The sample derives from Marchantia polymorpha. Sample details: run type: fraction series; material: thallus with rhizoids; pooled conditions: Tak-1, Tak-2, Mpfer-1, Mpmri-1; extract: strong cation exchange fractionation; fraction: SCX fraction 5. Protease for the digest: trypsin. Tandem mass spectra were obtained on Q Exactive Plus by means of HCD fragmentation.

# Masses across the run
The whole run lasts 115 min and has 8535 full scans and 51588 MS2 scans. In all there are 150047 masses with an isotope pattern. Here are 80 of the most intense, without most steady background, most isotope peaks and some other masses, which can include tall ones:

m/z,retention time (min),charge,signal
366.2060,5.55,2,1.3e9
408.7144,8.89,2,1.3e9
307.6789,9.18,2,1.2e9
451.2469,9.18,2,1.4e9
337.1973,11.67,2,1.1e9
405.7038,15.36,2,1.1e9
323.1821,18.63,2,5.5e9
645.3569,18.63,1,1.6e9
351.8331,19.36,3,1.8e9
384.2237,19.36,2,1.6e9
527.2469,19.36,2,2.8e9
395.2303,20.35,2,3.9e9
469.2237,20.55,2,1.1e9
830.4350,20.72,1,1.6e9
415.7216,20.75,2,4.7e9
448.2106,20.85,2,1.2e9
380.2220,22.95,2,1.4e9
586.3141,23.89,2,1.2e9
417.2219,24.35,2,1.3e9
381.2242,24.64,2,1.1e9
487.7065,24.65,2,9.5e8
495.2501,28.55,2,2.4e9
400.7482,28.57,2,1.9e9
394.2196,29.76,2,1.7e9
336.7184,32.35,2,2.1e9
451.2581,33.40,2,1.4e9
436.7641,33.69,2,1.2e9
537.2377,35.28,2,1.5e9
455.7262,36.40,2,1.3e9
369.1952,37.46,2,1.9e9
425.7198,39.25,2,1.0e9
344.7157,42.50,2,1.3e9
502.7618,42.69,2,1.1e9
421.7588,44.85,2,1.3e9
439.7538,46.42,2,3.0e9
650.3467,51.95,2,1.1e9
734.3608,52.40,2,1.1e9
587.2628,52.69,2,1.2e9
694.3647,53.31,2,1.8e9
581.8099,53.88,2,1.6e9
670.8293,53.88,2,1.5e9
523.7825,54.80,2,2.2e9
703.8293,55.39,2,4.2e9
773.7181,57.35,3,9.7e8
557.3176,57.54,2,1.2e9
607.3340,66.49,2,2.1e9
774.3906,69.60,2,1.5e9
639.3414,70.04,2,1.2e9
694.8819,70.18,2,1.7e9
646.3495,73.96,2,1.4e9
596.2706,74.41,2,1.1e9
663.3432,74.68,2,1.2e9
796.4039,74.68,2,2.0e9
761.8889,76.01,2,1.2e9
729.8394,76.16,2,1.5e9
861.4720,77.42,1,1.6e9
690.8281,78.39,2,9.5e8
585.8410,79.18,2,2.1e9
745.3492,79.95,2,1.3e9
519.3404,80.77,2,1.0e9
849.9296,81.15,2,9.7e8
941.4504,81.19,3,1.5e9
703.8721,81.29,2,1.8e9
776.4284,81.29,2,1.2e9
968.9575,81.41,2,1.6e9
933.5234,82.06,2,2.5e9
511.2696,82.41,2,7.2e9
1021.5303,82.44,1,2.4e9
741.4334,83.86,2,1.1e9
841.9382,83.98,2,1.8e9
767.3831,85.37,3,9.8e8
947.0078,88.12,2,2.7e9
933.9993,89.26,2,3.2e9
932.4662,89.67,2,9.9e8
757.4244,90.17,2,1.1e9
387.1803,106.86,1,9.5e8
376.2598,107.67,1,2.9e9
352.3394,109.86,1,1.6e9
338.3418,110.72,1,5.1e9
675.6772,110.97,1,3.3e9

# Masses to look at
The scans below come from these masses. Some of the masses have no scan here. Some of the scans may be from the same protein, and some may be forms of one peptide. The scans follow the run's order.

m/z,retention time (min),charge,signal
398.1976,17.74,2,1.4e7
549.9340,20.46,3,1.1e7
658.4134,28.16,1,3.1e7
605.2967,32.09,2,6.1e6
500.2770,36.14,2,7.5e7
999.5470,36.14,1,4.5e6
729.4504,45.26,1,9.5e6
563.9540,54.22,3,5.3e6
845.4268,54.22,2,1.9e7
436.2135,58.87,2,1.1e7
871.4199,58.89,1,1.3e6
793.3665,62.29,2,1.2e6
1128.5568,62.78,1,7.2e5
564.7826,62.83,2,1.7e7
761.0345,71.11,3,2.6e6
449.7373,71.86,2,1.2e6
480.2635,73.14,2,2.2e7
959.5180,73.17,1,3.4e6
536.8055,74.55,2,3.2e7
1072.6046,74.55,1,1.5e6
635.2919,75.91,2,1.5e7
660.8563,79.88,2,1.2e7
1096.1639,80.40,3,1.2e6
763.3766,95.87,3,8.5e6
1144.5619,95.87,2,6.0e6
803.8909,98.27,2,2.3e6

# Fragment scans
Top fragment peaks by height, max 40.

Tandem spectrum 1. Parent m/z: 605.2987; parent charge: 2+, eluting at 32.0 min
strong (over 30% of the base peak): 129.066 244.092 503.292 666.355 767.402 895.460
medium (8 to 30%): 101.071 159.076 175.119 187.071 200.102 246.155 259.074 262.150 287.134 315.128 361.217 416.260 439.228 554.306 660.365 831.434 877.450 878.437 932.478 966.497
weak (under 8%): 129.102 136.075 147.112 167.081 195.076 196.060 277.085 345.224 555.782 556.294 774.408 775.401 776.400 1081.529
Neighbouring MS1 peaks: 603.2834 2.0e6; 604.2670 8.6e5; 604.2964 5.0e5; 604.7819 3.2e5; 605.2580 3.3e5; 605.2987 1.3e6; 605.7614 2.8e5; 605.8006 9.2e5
Best candidate: GADAQTYSAVAR, 99%
Source protein: protein disulfide-isomerase (AXG93_1162s1200, A0A176WQY8)
Annotation:
m/z 767.402: y7
m/z 244.092: b3
m/z 895.460: y8
m/z 666.355: y6
m/z 503.292: y5
m/z 129.066: b2
m/z 315.128: b4
m/z 175.119: y1
m/z 101.071: a2
m/z 287.134: a4
m/z 246.155: y2
m/z 878.437: y8-NH3
m/z 966.497: y9
m/z 187.071: int. AD
m/z 159.076: int. SA
m/z 416.260: y4
m/z 877.450: y8-H2O
m/z 439.228: y8-H2O^2
m/z 200.102: int. AQ
m/z 345.224: y3
m/z 1081.529: y10
m/z 136.075: immonium Y

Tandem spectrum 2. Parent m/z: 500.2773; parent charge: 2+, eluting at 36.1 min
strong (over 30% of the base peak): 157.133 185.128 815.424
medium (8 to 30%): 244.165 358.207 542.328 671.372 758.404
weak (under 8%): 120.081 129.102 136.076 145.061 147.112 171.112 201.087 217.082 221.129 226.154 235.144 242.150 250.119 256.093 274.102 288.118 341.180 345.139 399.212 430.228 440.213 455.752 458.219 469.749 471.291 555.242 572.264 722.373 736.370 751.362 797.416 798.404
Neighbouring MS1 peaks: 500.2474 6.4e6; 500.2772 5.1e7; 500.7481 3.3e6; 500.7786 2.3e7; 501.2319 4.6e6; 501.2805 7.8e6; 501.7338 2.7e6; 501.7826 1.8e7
Best candidate: ALGSEALNPK, 99%
Source protein: Ribosomal protein eL8/eL30/eS12/Gadd45 domain-containing protein (AXG93_2035s1750, A0A176VR40)
Annotation:
m/z 157.133: a2
m/z 815.424: y8
m/z 185.128: b2
m/z 244.165: y2
m/z 542.328: y5
m/z 358.207: y3
m/z 671.372: y6
m/z 758.404: y7
m/z 471.291: y4
m/z 242.150: b3
m/z 797.416: y8-H2O
m/z 341.180: y3-NH3
m/z 345.139: int. GSEA
m/z 458.219: b5
m/z 399.212: y8-H2O^2
m/z 147.112: y1
m/z 145.061: int. GS
m/z 226.154: y2-H2O
m/z 129.102: y1-H2O
m/z 171.112: int. LG
m/z 455.752: y9-H2O^2
m/z 440.213: b5-H2O
m/z 430.228: a5
m/z 274.102: int. GSE
m/z 288.118: int. SEA
m/z 798.404: y8-NH3
m/z 201.087: int. EA
m/z 256.093: int. GSE-H2O
m/z 217.082: int. SE

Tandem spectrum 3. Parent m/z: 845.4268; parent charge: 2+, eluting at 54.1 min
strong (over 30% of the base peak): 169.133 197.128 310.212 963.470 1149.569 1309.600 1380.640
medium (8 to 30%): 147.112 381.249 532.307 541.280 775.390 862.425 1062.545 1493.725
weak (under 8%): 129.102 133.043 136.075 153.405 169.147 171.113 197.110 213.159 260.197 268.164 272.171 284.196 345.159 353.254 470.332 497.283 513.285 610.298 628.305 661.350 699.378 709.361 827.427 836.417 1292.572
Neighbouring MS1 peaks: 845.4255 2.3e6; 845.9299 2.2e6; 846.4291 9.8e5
Best candidate: PVIAC(cam)SVTSNEGSQLK, 99%
Source protein: Ribosomal protein eL8/eL30/eS12/Gadd45 domain-containing protein (AXG93_2035s1750, A0A176VR40)
Annotation:
m/z 197.128: b2
m/z 169.133: a2
m/z 1380.640: y13
m/z 310.212: b3
m/z 1309.600: y12
m/z 963.470: y9
m/z 1149.569: y11
m/z 1493.725: y14
m/z 381.249: b4
m/z 862.425: y8
m/z 1062.545: y10
m/z 532.307: y5
m/z 541.280: b5
m/z 147.112: y1
m/z 775.390: y7
m/z 129.102: y1-H2O
m/z 260.197: y2
m/z 836.417: parent-H2O^2
m/z 353.254: a4
m/z 284.196: int. VIA
m/z 345.159: int. IAC(cam)
m/z 610.298: b6-H2O
m/z 133.043: immonium C(cam)
m/z 709.361: b7-H2O
m/z 661.350: y6
m/z 628.305: b6
m/z 513.285: a5
m/z 1292.572: y12-NH3
m/z 213.159: int. VI

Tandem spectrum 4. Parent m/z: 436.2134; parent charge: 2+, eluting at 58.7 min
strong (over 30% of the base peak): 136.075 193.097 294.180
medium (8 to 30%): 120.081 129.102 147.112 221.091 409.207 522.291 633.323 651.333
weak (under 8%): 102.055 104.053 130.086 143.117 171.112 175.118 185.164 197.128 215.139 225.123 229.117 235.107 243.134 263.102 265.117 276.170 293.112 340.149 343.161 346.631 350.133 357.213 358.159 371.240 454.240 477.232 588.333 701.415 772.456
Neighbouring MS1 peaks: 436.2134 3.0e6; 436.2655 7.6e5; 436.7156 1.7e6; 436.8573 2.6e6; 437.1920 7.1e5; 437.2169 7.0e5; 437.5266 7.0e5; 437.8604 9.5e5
Best candidate: GYELDFK, 99%
Source protein: Dolichyl-diphosphooligosaccharide--protein glycosyltransferase 48 kDa subunit (Mp_1g00830, A0AAF6AK28)
Annotation:
m/z 193.097: a2
m/z 136.075: immonium Y
m/z 294.180: y2
m/z 651.333: y5
m/z 221.091: b2
m/z 147.112: y1
m/z 129.102: y1-H2O
m/z 522.291: y4
m/z 120.081: immonium F
m/z 409.207: y3
m/z 633.323: y5-H2O
m/z 340.149: int. ELD-H2O
m/z 358.159: int. ELD
m/z 130.086: y1-NH3
m/z 276.170: y2-H2O
m/z 215.139: int. EL-CO
m/z 225.123: int. EL-H2O
m/z 102.055: immonium E
m/z 265.117: int. YE-CO
m/z 235.107: int. DF-CO
m/z 243.134: int. EL
m/z 293.112: int. YE
m/z 229.117: int. LD
m/z 350.133: b3
m/z 263.102: int. DF

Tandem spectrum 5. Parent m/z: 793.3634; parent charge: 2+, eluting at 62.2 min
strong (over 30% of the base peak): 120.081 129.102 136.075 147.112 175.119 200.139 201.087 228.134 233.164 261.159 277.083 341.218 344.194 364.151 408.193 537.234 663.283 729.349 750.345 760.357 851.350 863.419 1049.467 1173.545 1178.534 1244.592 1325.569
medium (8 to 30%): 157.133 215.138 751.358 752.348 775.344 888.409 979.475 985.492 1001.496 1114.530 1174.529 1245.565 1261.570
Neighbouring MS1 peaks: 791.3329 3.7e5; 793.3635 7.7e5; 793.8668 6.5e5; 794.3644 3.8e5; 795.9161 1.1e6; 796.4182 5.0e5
Best candidate: FLM(ox)EGEINVENM(ox)K, 99%
Source protein: protein disulfide-isomerase (AXG93_1162s1200, A0A176WQY8)
Annotation:
m/z 233.164: a2
m/z 408.193: b3
m/z 750.345: y6
m/z 1178.534: b10
m/z 120.081: immonium F
m/z 863.419: y7
m/z 147.112: y1
m/z 129.102: y1-H2O
m/z 537.234: b4
m/z 1325.569: y11
m/z 261.159: b2
m/z 344.194: y3-CH4SO
m/z 663.283: y11^2
m/z 985.492: y9-CH4SO
m/z 1261.570: y11-CH4SO
m/z 1114.530: y10-CH4SO

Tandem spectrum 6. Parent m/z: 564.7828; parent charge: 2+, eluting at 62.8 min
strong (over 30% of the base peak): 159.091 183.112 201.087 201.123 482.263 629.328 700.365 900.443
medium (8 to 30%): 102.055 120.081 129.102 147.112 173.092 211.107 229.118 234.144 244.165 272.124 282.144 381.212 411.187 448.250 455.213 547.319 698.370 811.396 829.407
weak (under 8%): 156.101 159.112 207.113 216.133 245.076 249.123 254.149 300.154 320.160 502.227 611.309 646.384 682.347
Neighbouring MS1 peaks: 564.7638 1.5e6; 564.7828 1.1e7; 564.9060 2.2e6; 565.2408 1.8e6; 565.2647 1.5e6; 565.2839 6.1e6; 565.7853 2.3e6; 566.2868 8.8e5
Best candidate: EVAEAFTFSK, 99%
Source protein: protein disulfide-isomerase (AXG93_1162s1200, A0A176WQY8)
Annotation:
m/z 201.123: a2
m/z 700.365: y6
m/z 900.443: y8
m/z 201.087: int. AE
m/z 482.263: y4
m/z 629.328: y5
m/z 829.407: y7
m/z 234.144: y2
m/z 102.055: a1
m/z 229.118: b2
m/z 381.212: y3
m/z 282.144: b3-H2O
m/z 173.092: int. AE-CO
m/z 211.107: b2-H2O
m/z 120.081: immonium F
m/z 147.112: y1
m/z 129.102: y1-H2O
m/z 272.124: int. AEA
m/z 811.396: y7-H2O
m/z 411.187: b4-H2O
m/z 249.123: int. FT
m/z 216.133: y2-H2O
m/z 300.154: b3
m/z 320.160: int. AFT

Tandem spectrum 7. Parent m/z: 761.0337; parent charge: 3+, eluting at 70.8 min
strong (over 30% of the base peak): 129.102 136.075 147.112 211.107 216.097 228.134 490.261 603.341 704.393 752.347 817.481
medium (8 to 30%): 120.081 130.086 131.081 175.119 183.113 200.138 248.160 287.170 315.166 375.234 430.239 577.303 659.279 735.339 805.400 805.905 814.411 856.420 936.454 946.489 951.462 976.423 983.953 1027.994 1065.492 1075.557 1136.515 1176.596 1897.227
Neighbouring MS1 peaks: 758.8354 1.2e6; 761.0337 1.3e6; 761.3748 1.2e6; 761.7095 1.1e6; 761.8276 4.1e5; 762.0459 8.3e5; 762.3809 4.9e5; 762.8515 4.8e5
Best candidate: SAGVM(ox)QEKEETEELTLDSIR, 99%
Source protein: chorismate mutase (AXG93_2490s1160, A0A176W841)
Annotation:
m/z 704.393: y6
m/z 817.481: y7
m/z 228.134: int. AGV
m/z 490.261: y4
m/z 603.341: y5
m/z 216.097: b3
m/z 131.081: a2
m/z 175.119: y1
m/z 375.234: y3
m/z 287.170: a4
m/z 983.953: y16^2
m/z 1075.557: y9
m/z 315.166: b4
m/z 659.279: b12-H2O^2
m/z 1176.596: y10
m/z 976.423: b9

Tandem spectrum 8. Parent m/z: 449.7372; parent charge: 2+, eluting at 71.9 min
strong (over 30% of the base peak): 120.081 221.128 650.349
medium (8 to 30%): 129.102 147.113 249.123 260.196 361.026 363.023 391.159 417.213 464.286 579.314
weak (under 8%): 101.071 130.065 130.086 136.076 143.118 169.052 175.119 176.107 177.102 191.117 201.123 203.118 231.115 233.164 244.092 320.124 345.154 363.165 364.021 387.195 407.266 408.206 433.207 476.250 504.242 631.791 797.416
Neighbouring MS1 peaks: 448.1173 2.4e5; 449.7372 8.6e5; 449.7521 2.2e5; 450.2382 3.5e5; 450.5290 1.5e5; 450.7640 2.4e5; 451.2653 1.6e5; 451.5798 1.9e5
Best candidate: TFADGFLK, 99%
Source protein: protein disulfide-isomerase (AXG93_1162s1200, A0A176WQY8)
Annotation:
m/z 221.128: a2
m/z 650.349: y6
m/z 120.081: immonium F
m/z 464.286: y4
m/z 260.196: y2
m/z 249.123: b2
m/z 129.102: y1-H2O
m/z 147.113: y1
m/z 579.314: y5
m/z 391.159: int. FADG
m/z 797.416: y7
m/z 320.124: int. DGF
m/z 130.086: y1-NH3
m/z 244.092: int. ADG
m/z 231.115: b2-H2O
m/z 433.207: int. DGFL
m/z 407.266: y3

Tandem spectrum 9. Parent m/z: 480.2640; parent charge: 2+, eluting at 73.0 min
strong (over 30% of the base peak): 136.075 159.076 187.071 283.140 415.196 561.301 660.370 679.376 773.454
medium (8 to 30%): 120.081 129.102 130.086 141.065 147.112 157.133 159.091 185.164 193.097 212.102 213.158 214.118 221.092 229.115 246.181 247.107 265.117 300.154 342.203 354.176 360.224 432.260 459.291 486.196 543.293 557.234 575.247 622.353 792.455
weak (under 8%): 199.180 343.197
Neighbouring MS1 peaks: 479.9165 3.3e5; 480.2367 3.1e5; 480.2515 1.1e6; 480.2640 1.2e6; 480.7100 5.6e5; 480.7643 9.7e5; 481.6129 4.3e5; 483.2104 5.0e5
Best candidate: DAIVEWVK, 99%
Source protein: protein disulfide-isomerase (AXG93_1162s1200, A0A176WQY8)
Annotation:
m/z 660.370: y5
m/z 159.076: a2
m/z 187.071: b2
m/z 561.301: y4
m/z 773.454: y6
m/z 415.196: int. VEW
m/z 432.260: y3
m/z 147.112: y1
m/z 246.181: y2
m/z 159.091: immonium W
m/z 185.164: int. IV-CO
m/z 300.154: b3
m/z 129.102: y1-H2O
m/z 130.086: y1-NH3
m/z 213.158: int. IV
m/z 543.293: y4-H2O
m/z 342.203: int. IVE

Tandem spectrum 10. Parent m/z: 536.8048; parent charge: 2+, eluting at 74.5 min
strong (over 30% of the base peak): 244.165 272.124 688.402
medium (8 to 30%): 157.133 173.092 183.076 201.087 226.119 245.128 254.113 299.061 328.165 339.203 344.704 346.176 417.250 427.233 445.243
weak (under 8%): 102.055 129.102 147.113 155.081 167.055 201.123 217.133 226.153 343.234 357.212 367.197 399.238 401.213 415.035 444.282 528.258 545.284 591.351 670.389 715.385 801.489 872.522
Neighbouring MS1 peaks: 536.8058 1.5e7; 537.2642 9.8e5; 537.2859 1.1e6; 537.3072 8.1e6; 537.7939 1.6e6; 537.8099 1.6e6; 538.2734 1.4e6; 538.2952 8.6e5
Best candidate: EAAIPFTVPK, 99%
Source protein: protein disulfide-isomerase (AXG93_1162s1200, A0A176WQY8)
Annotation:
m/z 688.402: y6
m/z 272.124: b3
m/z 244.165: y2
m/z 201.087: b2
m/z 346.176: int. PFT
m/z 344.704: y6^2
m/z 445.243: int. PFTV
m/z 328.165: int. PFT-H2O
m/z 173.092: a2
m/z 254.113: b3-H2O
m/z 245.128: int. PF
m/z 183.076: b2-H2O
m/z 444.282: y4
m/z 872.522: y8
m/z 226.153: y2-H2O
m/z 201.123: int. TV
m/z 343.234: y3
m/z 801.489: y7
m/z 147.113: y1
m/z 102.055: a1
m/z 217.133: int. PF-CO
m/z 129.102: y1-H2O
m/z 591.351: y5
m/z 367.197: b4-H2O
m/z 670.389: y6-H2O

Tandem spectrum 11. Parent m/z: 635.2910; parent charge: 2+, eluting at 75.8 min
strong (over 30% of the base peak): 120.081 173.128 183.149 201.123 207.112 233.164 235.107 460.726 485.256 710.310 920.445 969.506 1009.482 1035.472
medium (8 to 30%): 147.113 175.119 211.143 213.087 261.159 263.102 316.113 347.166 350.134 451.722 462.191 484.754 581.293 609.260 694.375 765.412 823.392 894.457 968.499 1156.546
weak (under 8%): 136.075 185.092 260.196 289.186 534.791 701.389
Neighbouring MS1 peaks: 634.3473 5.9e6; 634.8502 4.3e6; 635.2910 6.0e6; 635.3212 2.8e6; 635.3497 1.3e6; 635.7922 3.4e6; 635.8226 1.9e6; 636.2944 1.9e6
Best candidate: SFDPITFDGDR, 99%
Source protein: protein disulfide-isomerase (AXG93_1162s1200, A0A176WQY8)
Annotation:
m/z 207.112: a2
m/z 920.445: y8
m/z 710.310: y6
m/z 120.081: immonium F
m/z 235.107: b2
m/z 460.726: y8^2
m/z 1035.472: y9
m/z 183.149: int. PI-CO
m/z 347.166: y3
m/z 609.260: y5
m/z 350.134: b3
m/z 823.392: y7
m/z 175.119: y1
m/z 263.102: int. FD
m/z 211.143: int. PI
m/z 451.722: y8-H2O^2
m/z 213.087: int. DP
m/z 462.191: y4
m/z 185.092: int. DP-CO
Likely also present: LFDEALYEAAK/2 at m/z 635.32, with y1 147.113, b2 261.159, y3 289.186, y5 581.293, y6 694.375, y7 765.412, y8 894.457, y9 1009.482, y10 1156.546

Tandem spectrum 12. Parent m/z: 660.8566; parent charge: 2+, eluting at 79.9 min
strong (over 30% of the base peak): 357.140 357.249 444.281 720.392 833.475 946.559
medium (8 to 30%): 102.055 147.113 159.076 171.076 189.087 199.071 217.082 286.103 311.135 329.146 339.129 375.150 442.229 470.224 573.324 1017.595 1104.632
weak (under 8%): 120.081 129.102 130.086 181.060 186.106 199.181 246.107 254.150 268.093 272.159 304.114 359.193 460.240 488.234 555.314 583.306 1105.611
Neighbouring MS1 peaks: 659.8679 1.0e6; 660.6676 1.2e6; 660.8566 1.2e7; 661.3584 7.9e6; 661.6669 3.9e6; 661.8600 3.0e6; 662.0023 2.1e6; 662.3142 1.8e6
Best candidate: ESSALIFESPIK, 99%
Source protein: protein disulfide-isomerase (AXG93_1162s1200, A0A176WQY8)
Annotation:
m/z 720.392: y6
m/z 833.475: y7
m/z 357.140: b4-H2O
m/z 444.281: y4
m/z 357.249: y3
m/z 946.559: y8
m/z 470.224: b5-H2O
m/z 573.324: y5
m/z 286.103: b3-H2O
m/z 1104.632: y10
m/z 1017.595: y9
m/z 199.071: b2-H2O
m/z 147.113: y1
m/z 375.150: b4
m/z 217.082: b2
m/z 102.055: a1
m/z 189.087: a2
m/z 159.076: int. SA
m/z 272.159: int. SAL
m/z 120.081: immonium F
m/z 488.234: b5
m/z 460.240: a5
m/z 304.114: b3
m/z 555.314: y5-H2O
m/z 129.102: y1-H2O
m/z 359.193: int. SSAL
m/z 254.150: int. SAL-H2O
m/z 130.086: y1-NH3
m/z 246.107: int. SSA
m/z 583.306: b6-H2O

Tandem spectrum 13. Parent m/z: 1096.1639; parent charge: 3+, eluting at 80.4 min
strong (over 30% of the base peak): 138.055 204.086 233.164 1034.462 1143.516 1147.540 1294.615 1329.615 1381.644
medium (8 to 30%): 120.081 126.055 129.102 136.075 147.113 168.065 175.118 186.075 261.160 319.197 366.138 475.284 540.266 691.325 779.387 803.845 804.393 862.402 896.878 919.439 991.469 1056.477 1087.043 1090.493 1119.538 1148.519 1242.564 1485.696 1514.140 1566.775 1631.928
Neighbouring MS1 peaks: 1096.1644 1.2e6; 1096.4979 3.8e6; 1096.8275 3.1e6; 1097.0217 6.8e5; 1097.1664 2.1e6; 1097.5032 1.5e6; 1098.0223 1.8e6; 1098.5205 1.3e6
Best candidate: IFSDGEKDVQQDEDADLSFLDDEEAAEKK, 90%
Source protein: protein disulfide-isomerase (AXG93_1162s1200, A0A176WQY8)
Annotation:
m/z 233.164: a2
m/z 1381.644: y12
m/z 1034.462: y9
m/z 1147.540: y10
m/z 1294.615: y11
m/z 120.081: immonium F
m/z 261.160: b2
m/z 896.878: b16^2
m/z 129.102: y1-H2O
m/z 147.113: y1
m/z 1090.493: parent-NH3^3
m/z 803.845: b14^2
m/z 991.469: b9
m/z 691.325: y12^2
m/z 1148.519: y20^2
m/z 919.439: y8
m/z 1119.538: b10
m/z 475.284: y4

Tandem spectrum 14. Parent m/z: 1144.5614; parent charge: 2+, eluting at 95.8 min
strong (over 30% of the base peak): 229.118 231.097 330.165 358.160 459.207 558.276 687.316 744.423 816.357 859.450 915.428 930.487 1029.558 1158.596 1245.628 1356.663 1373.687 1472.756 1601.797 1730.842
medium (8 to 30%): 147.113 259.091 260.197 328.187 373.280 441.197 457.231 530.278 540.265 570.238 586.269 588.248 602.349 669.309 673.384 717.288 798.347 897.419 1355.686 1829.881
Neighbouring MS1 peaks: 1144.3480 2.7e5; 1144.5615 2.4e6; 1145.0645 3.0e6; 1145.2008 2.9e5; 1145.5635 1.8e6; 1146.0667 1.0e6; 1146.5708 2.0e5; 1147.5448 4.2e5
Best candidate: TEVEVEEVQSEVADAANDLLK, 99%
Source protein: Cyanobacterial aminoacyl-tRNA synthetase CAAD domain-containing protein (AXG93_2752s2230, A0A176VWF0)
Annotation:
m/z 1245.628: y12
m/z 1373.687: y13
m/z 459.207: b4
m/z 930.487: y9
m/z 1472.756: y14
m/z 231.097: b2
m/z 1356.663: y13-NH3
m/z 1029.558: y10
m/z 744.423: y7
m/z 816.357: b7
m/z 1730.842: y16
m/z 558.276: b5
m/z 1601.797: y15
m/z 859.450: y8
m/z 330.165: b3
m/z 687.316: b6
m/z 915.428: b8
m/z 1158.596: y11
m/z 229.118: int. EV
m/z 358.160: int. EVE
m/z 602.349: y5
m/z 540.265: b5-H2O
m/z 441.197: b4-H2O
m/z 798.347: b7-H2O
m/z 673.384: y6
m/z 669.309: b6-H2O
m/z 457.231: int. EVEV
m/z 147.113: y1
m/z 1355.686: y13-H2O
m/z 897.419: b8-H2O
m/z 328.187: int. VEV
m/z 260.197: y2
m/z 530.278: a5
m/z 373.280: y3
m/z 259.091: int. EE

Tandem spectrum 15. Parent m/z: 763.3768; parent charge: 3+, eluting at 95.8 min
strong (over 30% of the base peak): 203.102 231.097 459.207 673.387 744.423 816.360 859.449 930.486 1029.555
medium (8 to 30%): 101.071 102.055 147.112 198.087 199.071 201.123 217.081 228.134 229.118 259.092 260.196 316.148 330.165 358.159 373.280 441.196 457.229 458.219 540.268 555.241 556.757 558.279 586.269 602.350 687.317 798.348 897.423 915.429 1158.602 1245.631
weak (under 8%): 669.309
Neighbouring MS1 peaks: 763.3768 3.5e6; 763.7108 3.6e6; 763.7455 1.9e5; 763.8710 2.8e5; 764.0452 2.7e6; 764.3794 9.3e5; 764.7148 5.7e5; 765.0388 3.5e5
The same neutral mass as scan 14, at another charge and at about the same time. Shared peaks include that scan's y5, y6, y7, y8, y9, y10, y11 and y12.
Best candidate: TEVEVEEVQSEVADAANDLLK, 99%
Source protein: Cyanobacterial aminoacyl-tRNA synthetase CAAD domain-containing protein (AXG93_2752s2230, A0A176VWF0)
Annotation:
m/z 930.486: y9
m/z 859.449: y8
m/z 231.097: b2
m/z 816.360: b7
m/z 1029.555: y10
m/z 744.423: y7
m/z 673.387: y6
m/z 203.102: a2
m/z 459.207: b4
m/z 558.279: b5
m/z 1245.631: y12
m/z 915.429: b8
m/z 229.118: int. EV
m/z 330.165: b3
m/z 102.055: immonium E
m/z 217.081: int. SE
m/z 602.350: y5
m/z 687.317: b6
m/z 358.159: int. EVE
m/z 101.071: immonium Q
m/z 147.112: y1
m/z 228.134: int. VQ
m/z 798.348: b7-H2O
m/z 260.196: y2
m/z 199.071: int. SE-H2O
m/z 1158.602: y11
m/z 373.280: y3
m/z 259.092: int. EE
m/z 441.196: b4-H2O
m/z 457.229: y9-NH3^2
m/z 201.123: int. EV-CO
m/z 316.148: int. SEV
m/z 540.268: b5-H2O
m/z 897.423: b8-H2O
m/z 669.309: b6-H2O

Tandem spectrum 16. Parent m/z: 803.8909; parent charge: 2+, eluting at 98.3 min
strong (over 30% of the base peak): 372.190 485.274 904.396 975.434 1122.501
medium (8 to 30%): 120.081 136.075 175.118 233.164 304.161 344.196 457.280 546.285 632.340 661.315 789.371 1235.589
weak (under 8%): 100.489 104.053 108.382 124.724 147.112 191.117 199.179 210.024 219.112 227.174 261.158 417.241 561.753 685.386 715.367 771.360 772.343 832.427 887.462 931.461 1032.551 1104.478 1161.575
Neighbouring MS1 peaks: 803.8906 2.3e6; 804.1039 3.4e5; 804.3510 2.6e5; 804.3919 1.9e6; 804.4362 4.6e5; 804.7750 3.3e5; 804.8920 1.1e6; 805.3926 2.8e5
Best candidate: (pyro)-QFLLFADQDELER, 99%
Source protein: protein disulfide-isomerase (AXG93_1162s1200, A0A176WQY8)
Annotation:
m/z 975.434: y8
m/z 1122.501: y9
m/z 372.190: b3
m/z 904.396: y7
m/z 485.274: b4
m/z 457.280: a4
m/z 789.371: y6
m/z 120.081: immonium F
m/z 175.118: y1
m/z 344.196: a3
m/z 661.315: y5
m/z 546.285: y4
m/z 304.161: y2
m/z 1235.589: y10
m/z 632.340: b5
m/z 233.164: int. FL-CO
m/z 772.343: y6-NH3
m/z 417.241: y3
m/z 261.158: int. FL
m/z 199.179: int. LL-CO
m/z 191.117: int. FA-CO
m/z 219.112: int. FA
m/z 771.360: y6-H2O
m/z 561.753: y9^2
m/z 227.174: int. LL

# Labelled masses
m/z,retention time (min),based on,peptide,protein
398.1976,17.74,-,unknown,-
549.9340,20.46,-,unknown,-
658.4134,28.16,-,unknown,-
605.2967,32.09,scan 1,GADAQTYSAVAR,protein disulfide-isomerase (A0A176WQY8)
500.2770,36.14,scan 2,ALGSEALNPK,Ribosomal protein eL8/eL30/eS12/Gadd45 domain-containing protein (A0A176VR40)
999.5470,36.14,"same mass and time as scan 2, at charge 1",ALGSEALNPK,Ribosomal protein eL8/eL30/eS12/Gadd45 domain-containing protein (A0A176VR40)
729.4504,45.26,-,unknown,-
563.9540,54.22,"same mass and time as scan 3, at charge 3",PVIAC(cam)SVTSNEGSQLK,Ribosomal protein eL8/eL30/eS12/Gadd45 domain-containing protein (A0A176VR40)
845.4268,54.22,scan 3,PVIAC(cam)SVTSNEGSQLK,Ribosomal protein eL8/eL30/eS12/Gadd45 domain-containing protein (A0A176VR40)
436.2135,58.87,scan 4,GYELDFK,Dolichyl-diphosphooligosaccharide--protein glycosyltransferase 48 kDa subunit (A0AAF6AK28)
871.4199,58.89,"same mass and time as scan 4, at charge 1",GYELDFK,Dolichyl-diphosphooligosaccharide--protein glycosyltransferase 48 kDa subunit (A0AAF6AK28)
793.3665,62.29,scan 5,FLM(ox)EGEINVENM(ox)K,protein disulfide-isomerase (A0A176WQY8)
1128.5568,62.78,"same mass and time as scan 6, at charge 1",EVAEAFTFSK,protein disulfide-isomerase (A0A176WQY8)
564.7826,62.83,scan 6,EVAEAFTFSK,protein disulfide-isomerase (A0A176WQY8)
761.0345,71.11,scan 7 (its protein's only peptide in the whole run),SAGVM(ox)QEKEETEELTLDSIR,chorismate mutase (A0A176W841) (rests on one peptide)
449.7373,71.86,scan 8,TFADGFLK,protein disulfide-isomerase (A0A176WQY8)
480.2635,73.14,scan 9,DAIVEWVK,protein disulfide-isomerase (A0A176WQY8)
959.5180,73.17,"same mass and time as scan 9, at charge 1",DAIVEWVK,protein disulfide-isomerase (A0A176WQY8)
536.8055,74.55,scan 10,EAAIPFTVPK,protein disulfide-isomerase (A0A176WQY8)
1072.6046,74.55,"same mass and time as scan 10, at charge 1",EAAIPFTVPK,protein disulfide-isomerase (A0A176WQY8)
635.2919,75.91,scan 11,SFDPITFDGDR,protein disulfide-isomerase (A0A176WQY8)
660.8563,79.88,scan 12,ESSALIFESPIK,protein disulfide-isomerase (A0A176WQY8)
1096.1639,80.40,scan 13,IFSDGEKDVQQDEDADLSFLDDEEAAEKK,protein disulfide-isomerase (A0A176WQY8)
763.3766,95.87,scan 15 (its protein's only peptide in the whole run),TEVEVEEVQSEVADAANDLLK,Cyanobacterial aminoacyl-tRNA synthetase CAAD domain-containing protein (A0A176VWF0) (rests on one peptide)
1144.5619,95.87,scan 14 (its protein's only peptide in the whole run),TEVEVEEVQSEVADAANDLLK,Cyanobacterial aminoacyl-tRNA synthetase CAAD domain-containing protein (A0A176VWF0) (rests on one peptide)
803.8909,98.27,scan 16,(pyro)-QFLLFADQDELER,protein disulfide-isomerase (A0A176WQY8)

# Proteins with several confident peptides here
- Scans 1, 5, 6, 8, 9, 10, 11, 12, 13 and 16: 10 peptides of protein disulfide-isomerase (AXG93_1162s1200, A0A176WQY8). These scans cover residues 42-70, 232-239, 276-287, 301-310, 357-368, 370-382, 456-476, 579-589 and 601-610 of its 711 residues.
- Scans 2 and 3: 2 peptides of Ribosomal protein eL8/eL30/eS12/Gadd45 domain-containing protein (AXG93_2035s1750, A0A176VR40). These scans cover residues 2-11 and 100-115 of its 130 residues.